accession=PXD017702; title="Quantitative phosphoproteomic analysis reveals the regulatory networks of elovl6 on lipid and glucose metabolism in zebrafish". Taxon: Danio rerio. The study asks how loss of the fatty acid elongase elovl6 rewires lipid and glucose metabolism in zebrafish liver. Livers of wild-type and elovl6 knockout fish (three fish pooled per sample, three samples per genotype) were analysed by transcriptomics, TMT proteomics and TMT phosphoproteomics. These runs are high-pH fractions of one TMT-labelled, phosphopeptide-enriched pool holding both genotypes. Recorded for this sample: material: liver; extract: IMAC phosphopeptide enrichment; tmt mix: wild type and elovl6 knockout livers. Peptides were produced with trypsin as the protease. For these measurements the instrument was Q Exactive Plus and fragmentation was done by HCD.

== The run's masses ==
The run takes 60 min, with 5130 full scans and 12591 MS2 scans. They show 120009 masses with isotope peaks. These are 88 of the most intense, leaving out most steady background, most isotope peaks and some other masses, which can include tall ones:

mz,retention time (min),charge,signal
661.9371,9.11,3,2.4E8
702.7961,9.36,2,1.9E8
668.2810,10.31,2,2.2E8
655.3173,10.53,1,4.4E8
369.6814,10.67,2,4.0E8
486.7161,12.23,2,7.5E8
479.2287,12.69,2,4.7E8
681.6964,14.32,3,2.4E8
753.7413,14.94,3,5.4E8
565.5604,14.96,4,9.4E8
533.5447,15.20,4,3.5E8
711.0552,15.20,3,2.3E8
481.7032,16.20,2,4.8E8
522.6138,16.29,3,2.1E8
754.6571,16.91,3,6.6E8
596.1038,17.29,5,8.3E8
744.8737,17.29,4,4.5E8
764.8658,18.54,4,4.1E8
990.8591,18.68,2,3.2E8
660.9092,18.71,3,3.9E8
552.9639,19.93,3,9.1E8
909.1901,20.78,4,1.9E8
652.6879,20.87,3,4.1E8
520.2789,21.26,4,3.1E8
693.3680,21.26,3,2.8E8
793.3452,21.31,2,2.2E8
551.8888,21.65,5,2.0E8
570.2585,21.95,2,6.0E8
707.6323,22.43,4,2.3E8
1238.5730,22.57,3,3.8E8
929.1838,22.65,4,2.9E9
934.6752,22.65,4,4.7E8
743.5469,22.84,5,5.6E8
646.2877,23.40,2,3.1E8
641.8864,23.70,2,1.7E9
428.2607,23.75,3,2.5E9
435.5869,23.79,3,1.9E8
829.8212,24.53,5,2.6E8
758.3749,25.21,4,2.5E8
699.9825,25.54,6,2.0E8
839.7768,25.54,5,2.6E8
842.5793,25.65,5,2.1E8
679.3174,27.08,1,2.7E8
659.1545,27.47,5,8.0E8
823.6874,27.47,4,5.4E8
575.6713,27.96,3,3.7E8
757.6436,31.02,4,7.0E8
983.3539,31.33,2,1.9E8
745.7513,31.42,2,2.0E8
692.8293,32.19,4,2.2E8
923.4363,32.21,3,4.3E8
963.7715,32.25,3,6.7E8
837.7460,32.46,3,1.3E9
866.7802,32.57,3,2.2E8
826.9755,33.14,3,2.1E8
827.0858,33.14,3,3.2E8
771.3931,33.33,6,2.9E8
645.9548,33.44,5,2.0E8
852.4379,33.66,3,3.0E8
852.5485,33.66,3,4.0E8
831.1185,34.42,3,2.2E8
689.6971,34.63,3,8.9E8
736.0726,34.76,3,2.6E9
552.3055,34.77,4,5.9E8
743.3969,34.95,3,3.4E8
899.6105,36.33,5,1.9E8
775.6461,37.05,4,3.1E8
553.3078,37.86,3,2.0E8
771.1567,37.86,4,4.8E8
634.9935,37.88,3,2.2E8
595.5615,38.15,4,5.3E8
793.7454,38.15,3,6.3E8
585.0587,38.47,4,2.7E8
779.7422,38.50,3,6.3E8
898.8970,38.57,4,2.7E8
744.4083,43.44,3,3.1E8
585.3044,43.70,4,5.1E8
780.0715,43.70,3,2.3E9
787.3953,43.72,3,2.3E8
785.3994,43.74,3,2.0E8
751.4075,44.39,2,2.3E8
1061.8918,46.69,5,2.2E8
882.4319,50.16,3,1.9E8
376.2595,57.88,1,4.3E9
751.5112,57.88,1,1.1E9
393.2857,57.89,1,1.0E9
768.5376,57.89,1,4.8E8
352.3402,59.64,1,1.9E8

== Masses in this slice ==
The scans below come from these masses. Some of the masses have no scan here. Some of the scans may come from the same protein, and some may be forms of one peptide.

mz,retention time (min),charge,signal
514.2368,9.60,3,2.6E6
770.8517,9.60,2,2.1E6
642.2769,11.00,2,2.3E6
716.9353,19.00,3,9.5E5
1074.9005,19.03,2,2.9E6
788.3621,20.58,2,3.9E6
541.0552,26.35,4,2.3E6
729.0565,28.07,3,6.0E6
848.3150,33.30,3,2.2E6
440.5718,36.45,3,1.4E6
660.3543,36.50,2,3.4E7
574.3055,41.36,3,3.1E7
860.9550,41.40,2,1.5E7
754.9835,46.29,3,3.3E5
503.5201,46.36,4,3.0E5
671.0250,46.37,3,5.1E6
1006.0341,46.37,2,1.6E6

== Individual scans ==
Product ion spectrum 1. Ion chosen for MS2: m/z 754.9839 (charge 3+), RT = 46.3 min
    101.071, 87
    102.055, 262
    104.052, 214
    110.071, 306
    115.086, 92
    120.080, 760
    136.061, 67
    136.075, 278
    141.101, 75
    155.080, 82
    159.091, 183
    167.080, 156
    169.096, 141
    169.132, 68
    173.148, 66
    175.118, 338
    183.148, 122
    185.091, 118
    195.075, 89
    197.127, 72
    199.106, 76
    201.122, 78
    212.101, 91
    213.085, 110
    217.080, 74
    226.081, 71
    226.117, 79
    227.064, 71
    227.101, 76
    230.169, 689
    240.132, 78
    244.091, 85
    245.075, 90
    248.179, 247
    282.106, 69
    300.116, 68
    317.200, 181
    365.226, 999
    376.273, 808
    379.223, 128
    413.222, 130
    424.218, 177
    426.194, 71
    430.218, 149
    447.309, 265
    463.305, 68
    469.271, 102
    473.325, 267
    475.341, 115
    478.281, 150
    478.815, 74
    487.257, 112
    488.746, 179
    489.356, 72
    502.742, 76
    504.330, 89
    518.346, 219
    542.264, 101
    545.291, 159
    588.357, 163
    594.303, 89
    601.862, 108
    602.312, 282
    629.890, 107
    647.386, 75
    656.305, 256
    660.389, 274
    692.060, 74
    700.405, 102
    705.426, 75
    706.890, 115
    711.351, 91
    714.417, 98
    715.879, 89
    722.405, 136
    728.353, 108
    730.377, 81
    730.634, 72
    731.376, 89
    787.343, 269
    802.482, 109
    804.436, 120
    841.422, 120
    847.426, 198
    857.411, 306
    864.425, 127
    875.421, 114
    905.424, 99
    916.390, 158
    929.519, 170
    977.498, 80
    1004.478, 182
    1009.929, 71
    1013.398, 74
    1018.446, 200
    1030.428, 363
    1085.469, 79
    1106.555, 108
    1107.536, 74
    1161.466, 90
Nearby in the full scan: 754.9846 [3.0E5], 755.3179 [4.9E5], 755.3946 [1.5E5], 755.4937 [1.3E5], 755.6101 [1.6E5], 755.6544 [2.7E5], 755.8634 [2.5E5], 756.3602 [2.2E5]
Fragment ions:
102.055  imm E
104.052  imm M
110.071  imm H
120.080  imm F
159.091  imm W
175.118  y1
230.169  cleaved tag
317.200  b1
413.222  y3
542.264  y4
545.291  b3
602.312  b4
656.305  y5
787.343  y6
857.411  b6-H3PO4
916.390  y7
1004.478  b7-H3PO4
1013.398  y8-NH3
1030.428  y8
1161.466  y9
Best hit: (tmt)-SPMGWS(ph)FMNEMNETHR
Posterior probability: 99%
Runners-up: none
Source protein: Eukaryotic elongation factor 2 kinase (eef2k, E7F318)

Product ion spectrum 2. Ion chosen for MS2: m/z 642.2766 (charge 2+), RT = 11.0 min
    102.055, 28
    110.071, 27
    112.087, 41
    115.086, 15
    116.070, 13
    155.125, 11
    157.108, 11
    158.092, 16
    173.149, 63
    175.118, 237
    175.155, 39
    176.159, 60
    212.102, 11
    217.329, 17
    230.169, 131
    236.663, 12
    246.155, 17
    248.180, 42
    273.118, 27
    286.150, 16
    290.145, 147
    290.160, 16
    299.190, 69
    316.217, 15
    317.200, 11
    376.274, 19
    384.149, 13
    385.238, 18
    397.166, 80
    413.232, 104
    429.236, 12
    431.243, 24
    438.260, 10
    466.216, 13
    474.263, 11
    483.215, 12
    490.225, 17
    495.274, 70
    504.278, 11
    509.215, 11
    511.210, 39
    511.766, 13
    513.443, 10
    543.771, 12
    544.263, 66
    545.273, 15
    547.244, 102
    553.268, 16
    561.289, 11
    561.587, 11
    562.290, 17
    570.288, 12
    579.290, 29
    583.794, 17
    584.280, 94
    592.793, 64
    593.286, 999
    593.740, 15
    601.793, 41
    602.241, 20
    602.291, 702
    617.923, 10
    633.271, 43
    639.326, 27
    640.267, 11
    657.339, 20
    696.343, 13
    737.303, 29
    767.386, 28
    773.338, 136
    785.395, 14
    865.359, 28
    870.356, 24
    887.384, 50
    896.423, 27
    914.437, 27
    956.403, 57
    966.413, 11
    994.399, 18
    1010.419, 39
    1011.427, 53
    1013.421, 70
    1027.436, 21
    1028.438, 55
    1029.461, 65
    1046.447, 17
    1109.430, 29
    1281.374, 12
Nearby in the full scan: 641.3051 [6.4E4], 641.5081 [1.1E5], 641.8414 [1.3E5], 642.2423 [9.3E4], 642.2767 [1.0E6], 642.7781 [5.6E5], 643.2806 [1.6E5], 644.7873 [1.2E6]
Fragment ions:
102.055  imm E
112.087  imm R-NH3
157.108  y1-H2O
158.092  y1-NH3
175.118  y1
212.102  int NP
230.169  cleaved tag
273.118  y2-NH3
290.145  y2
397.166  b1
413.232  b2-H3PO4
483.215  a2
490.225  y4
511.210  b2
547.244  y5
593.286  p-H3PO4++
633.271  p-H2O++
639.326  b4-H3PO4
696.343  b5-H3PO4
737.303  b4
767.386  b6-H3PO4
773.338  y7
865.359  b6
870.356  y8-NH3
887.384  y8
896.423  b7-H3PO4
966.413  a7
994.399  b7
1109.430  b8
Best hit: (tmt)-S(ph)NPEGAEDR
Posterior probability: 99%
Runners-up: none
Source protein: BRISC and BRCA1-A complex member 1 (babam1, Q6AXK4)

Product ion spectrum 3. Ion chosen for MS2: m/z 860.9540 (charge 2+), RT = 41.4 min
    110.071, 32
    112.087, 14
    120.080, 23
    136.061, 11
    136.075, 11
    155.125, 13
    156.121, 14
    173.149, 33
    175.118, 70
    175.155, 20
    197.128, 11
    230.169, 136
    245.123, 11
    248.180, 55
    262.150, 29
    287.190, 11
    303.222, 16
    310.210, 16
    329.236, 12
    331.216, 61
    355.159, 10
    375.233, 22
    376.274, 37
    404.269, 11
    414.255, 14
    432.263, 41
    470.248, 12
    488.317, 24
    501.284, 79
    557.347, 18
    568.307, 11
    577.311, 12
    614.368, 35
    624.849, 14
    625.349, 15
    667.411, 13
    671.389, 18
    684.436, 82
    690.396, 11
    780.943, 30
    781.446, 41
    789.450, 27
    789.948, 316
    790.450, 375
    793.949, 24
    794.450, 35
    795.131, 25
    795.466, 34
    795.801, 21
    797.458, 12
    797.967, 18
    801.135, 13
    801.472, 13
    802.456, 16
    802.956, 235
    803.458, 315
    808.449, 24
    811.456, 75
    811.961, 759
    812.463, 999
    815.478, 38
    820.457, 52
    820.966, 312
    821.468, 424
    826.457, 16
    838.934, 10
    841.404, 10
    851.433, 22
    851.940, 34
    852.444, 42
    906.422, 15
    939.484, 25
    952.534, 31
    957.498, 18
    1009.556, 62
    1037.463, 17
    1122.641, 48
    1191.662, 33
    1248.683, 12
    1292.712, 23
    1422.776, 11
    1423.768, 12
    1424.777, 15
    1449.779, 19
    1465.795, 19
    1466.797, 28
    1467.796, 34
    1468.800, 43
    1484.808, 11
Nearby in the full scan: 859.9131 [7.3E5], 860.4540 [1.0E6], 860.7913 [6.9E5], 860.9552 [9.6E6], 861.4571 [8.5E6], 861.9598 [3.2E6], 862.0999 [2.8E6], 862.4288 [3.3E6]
Fragment ions:
110.071  imm H
112.087  imm R-NH3
175.118  y1
230.169  cleaved tag
245.123  y2-NH3
262.150  y2
303.222  a1
310.210  int PVL
331.216  b1
375.233  y3
404.269  a2
414.255  b2-H2O
432.263  b2
470.248  b7-H3PO4++
488.317  y4
501.284  b3-H3PO4
568.307  b9-H3PO4++
614.368  b4-H3PO4
624.849  b10-H3PO4++
625.349  b10-H3PO4++ 13C
667.411  y6-NH3
671.389  b5-H3PO4
684.436  y6
808.449  b6-H3PO4
811.961  p-H3PO4++
812.463  p-H3PO4++ 13C
815.478  y7
851.940  p-H2O++
852.444  p-NH3++
906.422  b6
939.484  b7-H3PO4
952.534  y8
1009.556  y9
1037.463  b7
1122.641  y10
1191.662  y11-H3PO4
1248.683  b10-H3PO4
1292.712  y12-H3PO4
Best hit: (tmt)-TTS(ph)LGHMPVLLSR
Posterior probability: 99%
Runners-up: none
Source protein: Eukaryotic elongation factor 2 kinase (eef2k, E7F318)

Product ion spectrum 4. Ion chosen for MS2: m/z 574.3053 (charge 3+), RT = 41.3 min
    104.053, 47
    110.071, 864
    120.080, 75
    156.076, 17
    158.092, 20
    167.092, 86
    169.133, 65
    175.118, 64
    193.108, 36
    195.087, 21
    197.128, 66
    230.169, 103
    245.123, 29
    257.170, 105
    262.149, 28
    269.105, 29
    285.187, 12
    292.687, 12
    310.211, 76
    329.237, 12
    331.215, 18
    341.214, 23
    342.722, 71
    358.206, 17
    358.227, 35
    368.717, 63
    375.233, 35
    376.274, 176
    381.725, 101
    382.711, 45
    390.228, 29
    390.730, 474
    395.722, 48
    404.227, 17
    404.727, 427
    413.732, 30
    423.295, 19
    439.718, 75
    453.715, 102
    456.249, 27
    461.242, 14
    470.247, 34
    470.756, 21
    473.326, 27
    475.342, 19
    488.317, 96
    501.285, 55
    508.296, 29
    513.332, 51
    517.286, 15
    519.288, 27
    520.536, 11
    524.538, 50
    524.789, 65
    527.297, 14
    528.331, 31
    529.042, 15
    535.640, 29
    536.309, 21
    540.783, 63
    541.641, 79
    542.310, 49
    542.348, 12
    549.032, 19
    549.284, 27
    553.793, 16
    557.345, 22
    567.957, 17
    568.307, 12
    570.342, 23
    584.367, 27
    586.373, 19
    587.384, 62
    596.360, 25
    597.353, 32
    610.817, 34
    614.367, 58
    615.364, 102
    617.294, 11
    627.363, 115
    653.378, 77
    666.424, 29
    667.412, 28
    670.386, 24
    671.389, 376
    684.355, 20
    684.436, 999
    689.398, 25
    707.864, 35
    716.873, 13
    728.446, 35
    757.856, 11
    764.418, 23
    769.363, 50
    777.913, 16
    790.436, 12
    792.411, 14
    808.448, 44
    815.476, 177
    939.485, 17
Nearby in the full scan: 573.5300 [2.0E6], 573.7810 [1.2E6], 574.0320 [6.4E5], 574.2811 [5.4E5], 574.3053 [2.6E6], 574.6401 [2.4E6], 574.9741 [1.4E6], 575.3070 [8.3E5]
The same neutral mass as scan 3, in a different charge state and at about the same time. Shared peaks include scan 3's b1, y1, y2, y3, y4, y6 and y7.
Fragment ions:
104.053  imm M
110.071  imm H
158.092  y1-NH3
167.092  int GH-CO
169.133  int PV-CO
175.118  y1
195.087  int GH
197.128  int PV
230.169  cleaved tag
245.123  y2-NH3
262.149  y2
269.105  int HM
285.187  y5-H2O++
310.211  int PVL
331.215  b1
342.722  y6++
358.206  y3-NH3
375.233  y3
404.727  b6-H3PO4++
423.295  int PVLL
453.715  b6++
470.247  b7-H3PO4++
488.317  y4
501.285  b3-H3PO4
541.641  p-H3PO4+++
587.384  y5
614.367  b4-H3PO4
617.294  b9++
666.424  y6-H2O
667.412  y6-NH3
671.389  b5-H3PO4
684.436  y6
769.363  b5
808.448  b6-H3PO4
815.476  y7
939.485  b7-H3PO4
Best hit: (tmt)-TTS(ph)LGHMPVLLSR
Posterior probability: 60%
Runners-up: (tmt)-TT(ph)SLGHMPVLLSR - 35%
Positional isomers that this scan does not fully resolve.
Source protein: Eukaryotic elongation factor 2 kinase (eef2k, E7F318)

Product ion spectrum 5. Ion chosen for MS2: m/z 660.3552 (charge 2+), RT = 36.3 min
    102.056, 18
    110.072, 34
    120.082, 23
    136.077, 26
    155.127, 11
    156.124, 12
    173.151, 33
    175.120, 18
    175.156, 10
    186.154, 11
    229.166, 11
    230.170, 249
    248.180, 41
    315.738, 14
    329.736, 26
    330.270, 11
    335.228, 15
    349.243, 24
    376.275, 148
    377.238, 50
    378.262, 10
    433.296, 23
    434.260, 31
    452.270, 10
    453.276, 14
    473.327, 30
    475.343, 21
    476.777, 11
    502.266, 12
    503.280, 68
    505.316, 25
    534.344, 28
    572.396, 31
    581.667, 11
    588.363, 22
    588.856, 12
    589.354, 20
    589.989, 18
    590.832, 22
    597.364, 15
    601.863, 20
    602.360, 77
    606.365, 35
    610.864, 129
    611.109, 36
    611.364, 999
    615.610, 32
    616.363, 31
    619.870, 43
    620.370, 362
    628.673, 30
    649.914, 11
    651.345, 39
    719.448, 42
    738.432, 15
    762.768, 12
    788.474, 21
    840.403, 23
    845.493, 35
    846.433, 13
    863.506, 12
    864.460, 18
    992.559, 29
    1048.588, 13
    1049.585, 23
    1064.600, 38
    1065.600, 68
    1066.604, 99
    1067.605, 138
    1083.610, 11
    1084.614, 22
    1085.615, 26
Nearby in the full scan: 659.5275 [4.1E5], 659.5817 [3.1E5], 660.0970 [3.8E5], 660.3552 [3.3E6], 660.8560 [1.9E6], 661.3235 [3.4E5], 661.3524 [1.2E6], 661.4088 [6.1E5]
Fragment ions:
102.056  imm E
120.082  imm F
230.170  cleaved tag
349.243  a1
376.275  y1
377.238  b1
434.260  b2
503.280  b3-H3PO4
505.316  y2
606.365  y3
611.364  p-H3PO4++
616.363  b4-H3PO4
651.345  p-H2O++
719.448  y4
788.474  y5-H3PO4
845.493  y6-H3PO4
Best hit: (tmt)-FGS(ph)LTEK(tmt)
Posterior probability: 99%
Runners-up: none
Source protein: Eukaryotic elongation factor 2 kinase (eef2k, E7F318)

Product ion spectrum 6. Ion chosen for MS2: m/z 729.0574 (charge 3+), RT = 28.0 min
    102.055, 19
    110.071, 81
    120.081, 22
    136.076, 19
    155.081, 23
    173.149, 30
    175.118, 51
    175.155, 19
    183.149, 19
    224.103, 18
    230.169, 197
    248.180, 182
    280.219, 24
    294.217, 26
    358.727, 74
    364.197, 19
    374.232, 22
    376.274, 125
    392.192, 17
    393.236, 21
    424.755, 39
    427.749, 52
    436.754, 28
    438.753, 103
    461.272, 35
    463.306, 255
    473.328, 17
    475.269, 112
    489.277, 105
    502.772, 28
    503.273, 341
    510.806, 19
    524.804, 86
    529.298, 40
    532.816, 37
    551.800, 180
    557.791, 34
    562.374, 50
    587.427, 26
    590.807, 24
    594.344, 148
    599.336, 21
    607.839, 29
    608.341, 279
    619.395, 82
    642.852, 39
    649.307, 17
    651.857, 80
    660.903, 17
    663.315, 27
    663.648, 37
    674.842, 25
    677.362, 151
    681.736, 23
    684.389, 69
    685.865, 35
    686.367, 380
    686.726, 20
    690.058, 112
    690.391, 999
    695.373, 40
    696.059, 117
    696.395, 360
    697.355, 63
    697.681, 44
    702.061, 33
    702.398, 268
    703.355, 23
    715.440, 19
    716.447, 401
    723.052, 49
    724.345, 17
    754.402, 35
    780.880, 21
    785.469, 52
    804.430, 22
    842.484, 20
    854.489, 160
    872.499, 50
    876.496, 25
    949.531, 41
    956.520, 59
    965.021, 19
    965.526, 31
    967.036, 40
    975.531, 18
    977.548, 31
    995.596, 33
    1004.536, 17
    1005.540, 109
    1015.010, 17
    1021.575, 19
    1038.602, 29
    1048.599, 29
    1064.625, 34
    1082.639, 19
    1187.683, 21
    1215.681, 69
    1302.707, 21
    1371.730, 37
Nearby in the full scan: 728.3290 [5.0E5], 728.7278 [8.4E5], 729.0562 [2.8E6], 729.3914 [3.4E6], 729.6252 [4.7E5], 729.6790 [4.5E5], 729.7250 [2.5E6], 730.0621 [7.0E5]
Fragment ions:
102.055  imm E
155.081  int PG
230.169  cleaved tag
294.217  b1++
358.727  y5++
374.232  b2++
376.274  y1
393.236  y6-H3PO4++
436.754  y7-H3PO4++
438.753  b3++
463.306  y2
503.273  b4++
551.800  b5++
562.374  y3
587.427  b1
590.807  y9++
599.336  b6-H2O++
608.341  b6++
619.395  y4
642.852  b7-H2O++
651.857  b7++
686.367  b8-H3PO4++
696.395  p-H3PO4+++
716.447  y5
723.052  p-H2O+++
785.469  y6-H3PO4
872.499  y7-H3PO4
876.496  b3
977.548  a4
1005.540  b4
1082.639  y9-H3PO4
1187.683  a6
1215.681  b6
1302.707  b7
1371.730  b8-H3PO4
Best hit: (tmt)-K(tmt)C(cam)EEPLSS(ph)PGVSK(tmt)
Posterior probability: 99%
Runners-up: none
Source protein: Protein phosphatase methylesterase 1 (ppme1, Q7ZV37)

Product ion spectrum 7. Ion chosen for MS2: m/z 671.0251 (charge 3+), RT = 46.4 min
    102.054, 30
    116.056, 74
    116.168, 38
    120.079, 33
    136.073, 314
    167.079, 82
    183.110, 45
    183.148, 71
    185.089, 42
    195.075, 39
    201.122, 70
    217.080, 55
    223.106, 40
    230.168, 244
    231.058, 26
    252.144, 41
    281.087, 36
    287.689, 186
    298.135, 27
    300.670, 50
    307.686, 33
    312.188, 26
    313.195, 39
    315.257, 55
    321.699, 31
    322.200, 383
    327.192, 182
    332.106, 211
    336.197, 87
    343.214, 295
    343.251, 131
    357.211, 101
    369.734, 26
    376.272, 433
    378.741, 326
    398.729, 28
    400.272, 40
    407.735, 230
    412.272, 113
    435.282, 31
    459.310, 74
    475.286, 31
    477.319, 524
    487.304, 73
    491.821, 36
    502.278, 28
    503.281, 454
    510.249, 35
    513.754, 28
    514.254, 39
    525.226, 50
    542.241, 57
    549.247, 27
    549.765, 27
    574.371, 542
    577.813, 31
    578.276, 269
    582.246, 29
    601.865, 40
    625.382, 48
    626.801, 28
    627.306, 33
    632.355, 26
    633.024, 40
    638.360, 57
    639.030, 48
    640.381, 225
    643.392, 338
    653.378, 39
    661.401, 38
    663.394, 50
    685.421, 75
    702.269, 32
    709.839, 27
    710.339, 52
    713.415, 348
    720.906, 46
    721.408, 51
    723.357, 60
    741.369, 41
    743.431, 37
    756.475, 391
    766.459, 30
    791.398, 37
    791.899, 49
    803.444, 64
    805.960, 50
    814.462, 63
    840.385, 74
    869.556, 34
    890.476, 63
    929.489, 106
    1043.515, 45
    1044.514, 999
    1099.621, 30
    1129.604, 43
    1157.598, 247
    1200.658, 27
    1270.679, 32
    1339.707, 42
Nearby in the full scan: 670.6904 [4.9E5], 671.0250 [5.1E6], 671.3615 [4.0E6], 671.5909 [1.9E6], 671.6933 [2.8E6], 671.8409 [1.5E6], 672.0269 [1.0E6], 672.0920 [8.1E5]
Fragment ions:
217.080  int TD
230.168  cleaved tag
231.058  int DD
281.087  int IS(ph)
287.689  y3++
312.188  int PIT
315.257  a1
322.200  y4-H3PO4++
332.106  int TDD
343.251  b1
376.272  y1
378.741  y5-H3PO4++
435.282  y6-H3PO4++
459.310  y2-H2O
475.286  a2
477.319  y2
503.281  b2
542.241  int PITDD
574.371  y3
638.360  p-H3PO4+++
643.392  y4-H3PO4
685.421  a4
713.415  b4
723.357  y4-H2O
741.369  y4
756.475  y5-H3PO4
814.462  b5
869.556  y6-H3PO4
929.489  b6
1044.514  b7
1129.604  a8
1157.598  b8
1200.658  y9-H3PO4
1270.679  b9
1339.707  b10-H3PO4
Best hit: (tmt)-IC(cam)PITDDIIS(ph)PTK(tmt)
Posterior probability: 99%
Runners-up: none
Source protein: Eukaryotic elongation factor 2 kinase (eef2k, E7F318)

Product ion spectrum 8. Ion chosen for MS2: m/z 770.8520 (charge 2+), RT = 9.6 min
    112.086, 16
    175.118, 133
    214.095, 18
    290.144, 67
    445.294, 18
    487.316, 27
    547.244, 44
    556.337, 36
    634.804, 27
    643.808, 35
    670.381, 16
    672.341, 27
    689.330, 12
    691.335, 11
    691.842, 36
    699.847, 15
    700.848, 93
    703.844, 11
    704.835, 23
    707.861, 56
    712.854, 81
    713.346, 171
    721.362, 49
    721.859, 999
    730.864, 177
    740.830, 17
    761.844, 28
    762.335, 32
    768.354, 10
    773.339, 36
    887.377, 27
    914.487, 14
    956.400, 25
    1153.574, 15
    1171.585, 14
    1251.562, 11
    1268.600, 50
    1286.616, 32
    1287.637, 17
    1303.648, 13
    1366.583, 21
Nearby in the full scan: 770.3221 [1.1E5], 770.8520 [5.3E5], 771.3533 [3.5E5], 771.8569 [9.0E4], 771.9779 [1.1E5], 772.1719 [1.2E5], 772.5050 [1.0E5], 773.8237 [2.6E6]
Relative to scan 2, this peptide measures about 257.15 Da heavier. The peaks in common include scan 2's y1, y2, y5, y7 and y8. Moved by the same mass: scan 2's b2 to 768.354 (b4 here), b7 to 1251.562 (b9 here), b8 to 1366.583 (b10 here).
Fragment ions:
112.086  imm R-NH3
175.118  y1
290.144  y2
487.316  b2
547.244  y5
556.337  b3-H3PO4
634.804  b10-H3PO4++
670.381  b4-H3PO4
721.859  p-H3PO4++
761.844  p-H2O++
762.335  p-NH3++
768.354  b4
773.339  y7
887.377  y8
956.400  y9-H3PO4
1153.574  b9-H3PO4
1251.562  b9
1268.600  b10-H3PO4
1366.583  b10
Best hit: (tmt)-TRS(ph)NPEGAEDR
Posterior probability: 98%
Runners-up: none
Source protein: BRISC and BRCA1-A complex member 1 (babam1, Q6AXK4)

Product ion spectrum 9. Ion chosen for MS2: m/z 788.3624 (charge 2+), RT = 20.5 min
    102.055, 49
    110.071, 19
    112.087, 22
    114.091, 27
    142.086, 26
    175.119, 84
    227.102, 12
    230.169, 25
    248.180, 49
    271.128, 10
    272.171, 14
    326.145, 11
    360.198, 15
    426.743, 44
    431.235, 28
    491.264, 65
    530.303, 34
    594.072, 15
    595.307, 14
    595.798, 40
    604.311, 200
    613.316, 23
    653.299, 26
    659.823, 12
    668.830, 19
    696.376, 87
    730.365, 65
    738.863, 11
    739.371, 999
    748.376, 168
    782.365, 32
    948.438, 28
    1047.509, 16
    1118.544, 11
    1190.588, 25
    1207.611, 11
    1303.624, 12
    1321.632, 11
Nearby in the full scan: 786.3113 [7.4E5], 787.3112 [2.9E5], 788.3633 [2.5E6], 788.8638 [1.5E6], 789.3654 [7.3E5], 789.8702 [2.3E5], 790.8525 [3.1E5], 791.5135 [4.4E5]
Fragment ions:
102.055  imm E
112.087  imm R-NH3
114.091  a1
142.086  b1
175.119  y1
227.102  int EP
271.128  b2
360.198  y3
426.743  y8-H3PO4++
431.235  y4
491.264  y9-H3PO4++
530.303  y5
604.311  y11-H3PO4++
653.299  y11++
668.830  y12-H3PO4++
696.376  y7-H3PO4
739.371  p-H3PO4++
782.365  b6
948.438  b8-H3PO4
1047.509  b9-H3PO4
1118.544  b10-H3PO4
1207.611  y11-H3PO4
1303.624  b12-H3PO4
Best hit: (ac)-VEPEERPS(ph)VAGQR
Posterior probability: 99%
Runners-up: none
Source protein: FERM, ARHGEF and pleckstrin domain-containing protein 1 (farp1, A0A8M6Z6P5)

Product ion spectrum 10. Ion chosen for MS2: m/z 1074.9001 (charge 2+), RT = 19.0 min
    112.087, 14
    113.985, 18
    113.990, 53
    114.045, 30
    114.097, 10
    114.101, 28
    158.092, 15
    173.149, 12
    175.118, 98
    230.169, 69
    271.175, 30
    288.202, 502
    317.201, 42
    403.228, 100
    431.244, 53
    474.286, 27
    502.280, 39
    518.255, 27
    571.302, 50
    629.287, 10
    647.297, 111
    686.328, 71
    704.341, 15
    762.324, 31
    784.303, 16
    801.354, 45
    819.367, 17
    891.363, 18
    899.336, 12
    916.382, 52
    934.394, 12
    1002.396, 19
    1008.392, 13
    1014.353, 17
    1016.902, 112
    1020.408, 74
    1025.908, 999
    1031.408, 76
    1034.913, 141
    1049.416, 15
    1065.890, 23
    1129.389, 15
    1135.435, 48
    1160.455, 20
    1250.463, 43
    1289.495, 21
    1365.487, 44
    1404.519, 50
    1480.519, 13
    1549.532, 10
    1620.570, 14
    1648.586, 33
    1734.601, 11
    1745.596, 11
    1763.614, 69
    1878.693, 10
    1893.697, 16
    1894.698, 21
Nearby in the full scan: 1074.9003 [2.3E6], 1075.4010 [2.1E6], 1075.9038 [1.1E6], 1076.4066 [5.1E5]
Fragment ions:
112.087  imm R-NH3
158.092  y1-NH3
175.118  y1
230.169  cleaved tag
271.175  y2-NH3
288.202  y2
317.201  b1
403.228  y3
431.244  b2
474.286  a3
502.280  b3
518.255  y4
571.302  b4-H3PO4
629.287  y5-H2O
647.297  y5
686.328  b5-H3PO4
762.324  y6
784.303  b5
801.354  b6-H3PO4
891.363  y7
899.336  b6
916.382  b7-H3PO4
1002.396  y8-H2O
1014.353  b7
1020.408  y8
1025.908  p-H3PO4++
1031.408  b8-H3PO4
1065.890  p-H2O++
1129.389  b8
1135.435  y9
1160.455  b9-H3PO4
1250.463  y10
1289.495  b10-H3PO4
1365.487  y11
1404.519  b11-H3PO4
1480.519  y12
1549.532  y13-H3PO4
1620.570  y14-H3PO4
1648.586  b13-H3PO4
1734.601  y15-H3PO4
1763.614  b14-H3PO4
Best hit: (tmt)-SNAS(ph)DDDDEEDEDDLR
Posterior probability: 99%
Runners-up: none
Source protein: Eukaryotic elongation factor 2 kinase (eef2k, E7F318)

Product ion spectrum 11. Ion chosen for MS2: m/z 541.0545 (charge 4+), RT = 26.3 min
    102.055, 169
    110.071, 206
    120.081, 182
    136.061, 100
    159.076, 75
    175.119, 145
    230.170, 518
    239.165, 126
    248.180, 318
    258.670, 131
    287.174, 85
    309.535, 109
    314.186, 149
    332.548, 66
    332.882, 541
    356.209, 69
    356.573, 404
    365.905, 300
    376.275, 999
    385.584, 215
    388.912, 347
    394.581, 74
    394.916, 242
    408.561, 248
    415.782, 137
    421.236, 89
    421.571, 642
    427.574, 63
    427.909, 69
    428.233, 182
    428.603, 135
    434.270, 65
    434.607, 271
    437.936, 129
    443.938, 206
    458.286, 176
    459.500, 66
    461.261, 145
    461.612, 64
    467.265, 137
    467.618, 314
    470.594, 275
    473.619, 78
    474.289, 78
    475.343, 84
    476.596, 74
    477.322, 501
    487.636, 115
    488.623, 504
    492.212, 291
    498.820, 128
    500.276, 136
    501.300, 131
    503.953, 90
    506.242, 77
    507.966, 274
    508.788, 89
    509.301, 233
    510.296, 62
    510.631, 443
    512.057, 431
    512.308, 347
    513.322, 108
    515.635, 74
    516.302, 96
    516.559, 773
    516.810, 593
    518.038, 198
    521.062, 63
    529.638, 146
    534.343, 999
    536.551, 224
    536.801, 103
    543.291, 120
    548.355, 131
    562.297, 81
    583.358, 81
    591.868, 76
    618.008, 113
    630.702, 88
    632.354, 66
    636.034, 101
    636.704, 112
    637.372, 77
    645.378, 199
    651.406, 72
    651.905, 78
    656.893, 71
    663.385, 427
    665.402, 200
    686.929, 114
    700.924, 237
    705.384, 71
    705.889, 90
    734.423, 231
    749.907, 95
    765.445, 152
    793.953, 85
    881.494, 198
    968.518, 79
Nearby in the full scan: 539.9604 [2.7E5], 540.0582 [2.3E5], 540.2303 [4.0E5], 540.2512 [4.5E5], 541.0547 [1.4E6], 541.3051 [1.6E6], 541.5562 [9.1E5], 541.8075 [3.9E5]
Fragment ions:
102.055  imm E
120.081  imm F
230.170  cleaved tag
239.165  y2++
258.670  y3-H2O++
376.275  y1
415.782  b3++
427.574  b7+++
427.909  b7+++ 13C
476.596  b8+++
477.322  y2
498.820  b5-H3PO4++
500.276  b9+++
516.559  p-H3PO4++++
516.810  p-H3PO4++++ 13C
534.343  y3
536.551  p-H2O++++
536.801  p-NH3++++
543.291  b10+++
548.355  b6-H3PO4++
562.297  b11+++
591.868  b7-H3PO4++
645.378  y4-H2O
663.385  y4
665.402  b8-H3PO4++
700.924  b9-H3PO4++
705.384  b8-H2O++
705.889  b8-H2O++ 13C
734.423  y5
749.907  b9++
765.445  b10-H3PO4++
793.953  b11-H3PO4++
881.494  y6
968.518  y7
Best hit: (tmt)-SK(tmt)RPS(ph)VSFAEGTK(tmt)
Posterior probability: 90%
Runners-up: (tmt)-S(ph)K(tmt)RPSVSFAEGTK(tmt) - 10%
Positional isomers that this scan does not fully resolve.
Source protein: Scavenger receptor class F member 1 (scarf1, E7FBT2)

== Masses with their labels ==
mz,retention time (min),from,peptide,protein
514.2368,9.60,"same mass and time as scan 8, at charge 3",(tmt)-TRS(ph)NPEGAEDR,babam1
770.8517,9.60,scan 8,(tmt)-TRS(ph)NPEGAEDR,babam1
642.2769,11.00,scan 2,(tmt)-S(ph)NPEGAEDR,babam1
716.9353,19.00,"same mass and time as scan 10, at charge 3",(tmt)-SNAS(ph)DDDDEEDEDDLR,eef2k
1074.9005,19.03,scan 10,(tmt)-SNAS(ph)DDDDEEDEDDLR,eef2k
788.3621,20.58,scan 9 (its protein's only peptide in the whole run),(ac)-VEPEERPS(ph)VAGQR,farp1 (rests on one peptide)
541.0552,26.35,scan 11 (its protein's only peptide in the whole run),(tmt)-SK(tmt)RPS(ph)VSFAEGTK(tmt) (site uncertain),scarf1 (rests on one peptide)
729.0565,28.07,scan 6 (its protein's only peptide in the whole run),(tmt)-K(tmt)C(cam)EEPLSS(ph)PGVSK(tmt),ppme1 (rests on one peptide)
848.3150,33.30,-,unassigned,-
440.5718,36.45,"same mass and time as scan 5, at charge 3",(tmt)-FGS(ph)LTEK(tmt),eef2k
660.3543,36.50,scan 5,(tmt)-FGS(ph)LTEK(tmt),eef2k
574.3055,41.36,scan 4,(tmt)-TTS(ph)LGHMPVLLSR (site uncertain),eef2k
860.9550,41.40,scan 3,(tmt)-TTS(ph)LGHMPVLLSR,eef2k
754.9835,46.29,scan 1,(tmt)-SPMGWS(ph)FMNEMNETHR,eef2k
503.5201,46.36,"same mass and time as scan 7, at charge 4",(tmt)-IC(cam)PITDDIIS(ph)PTK(tmt),eef2k
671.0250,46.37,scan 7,(tmt)-IC(cam)PITDDIIS(ph)PTK(tmt),eef2k
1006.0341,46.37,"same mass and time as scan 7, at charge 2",(tmt)-IC(cam)PITDDIIS(ph)PTK(tmt),eef2k

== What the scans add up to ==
- Scans 1, 3, 4, 5, 7 and 10: 5 peptides of Eukaryotic elongation factor 2 kinase (eef2k, E7F318). These scans cover residues 34-62, 100-106, 390-402 and 432-447 of its 744 residues.
- Scans 2 and 8: 2 peptides of BRISC and BRCA1-A complex member 1 (babam1, Q6AXK4). These scans cover residues 22-32 of its 370 residues.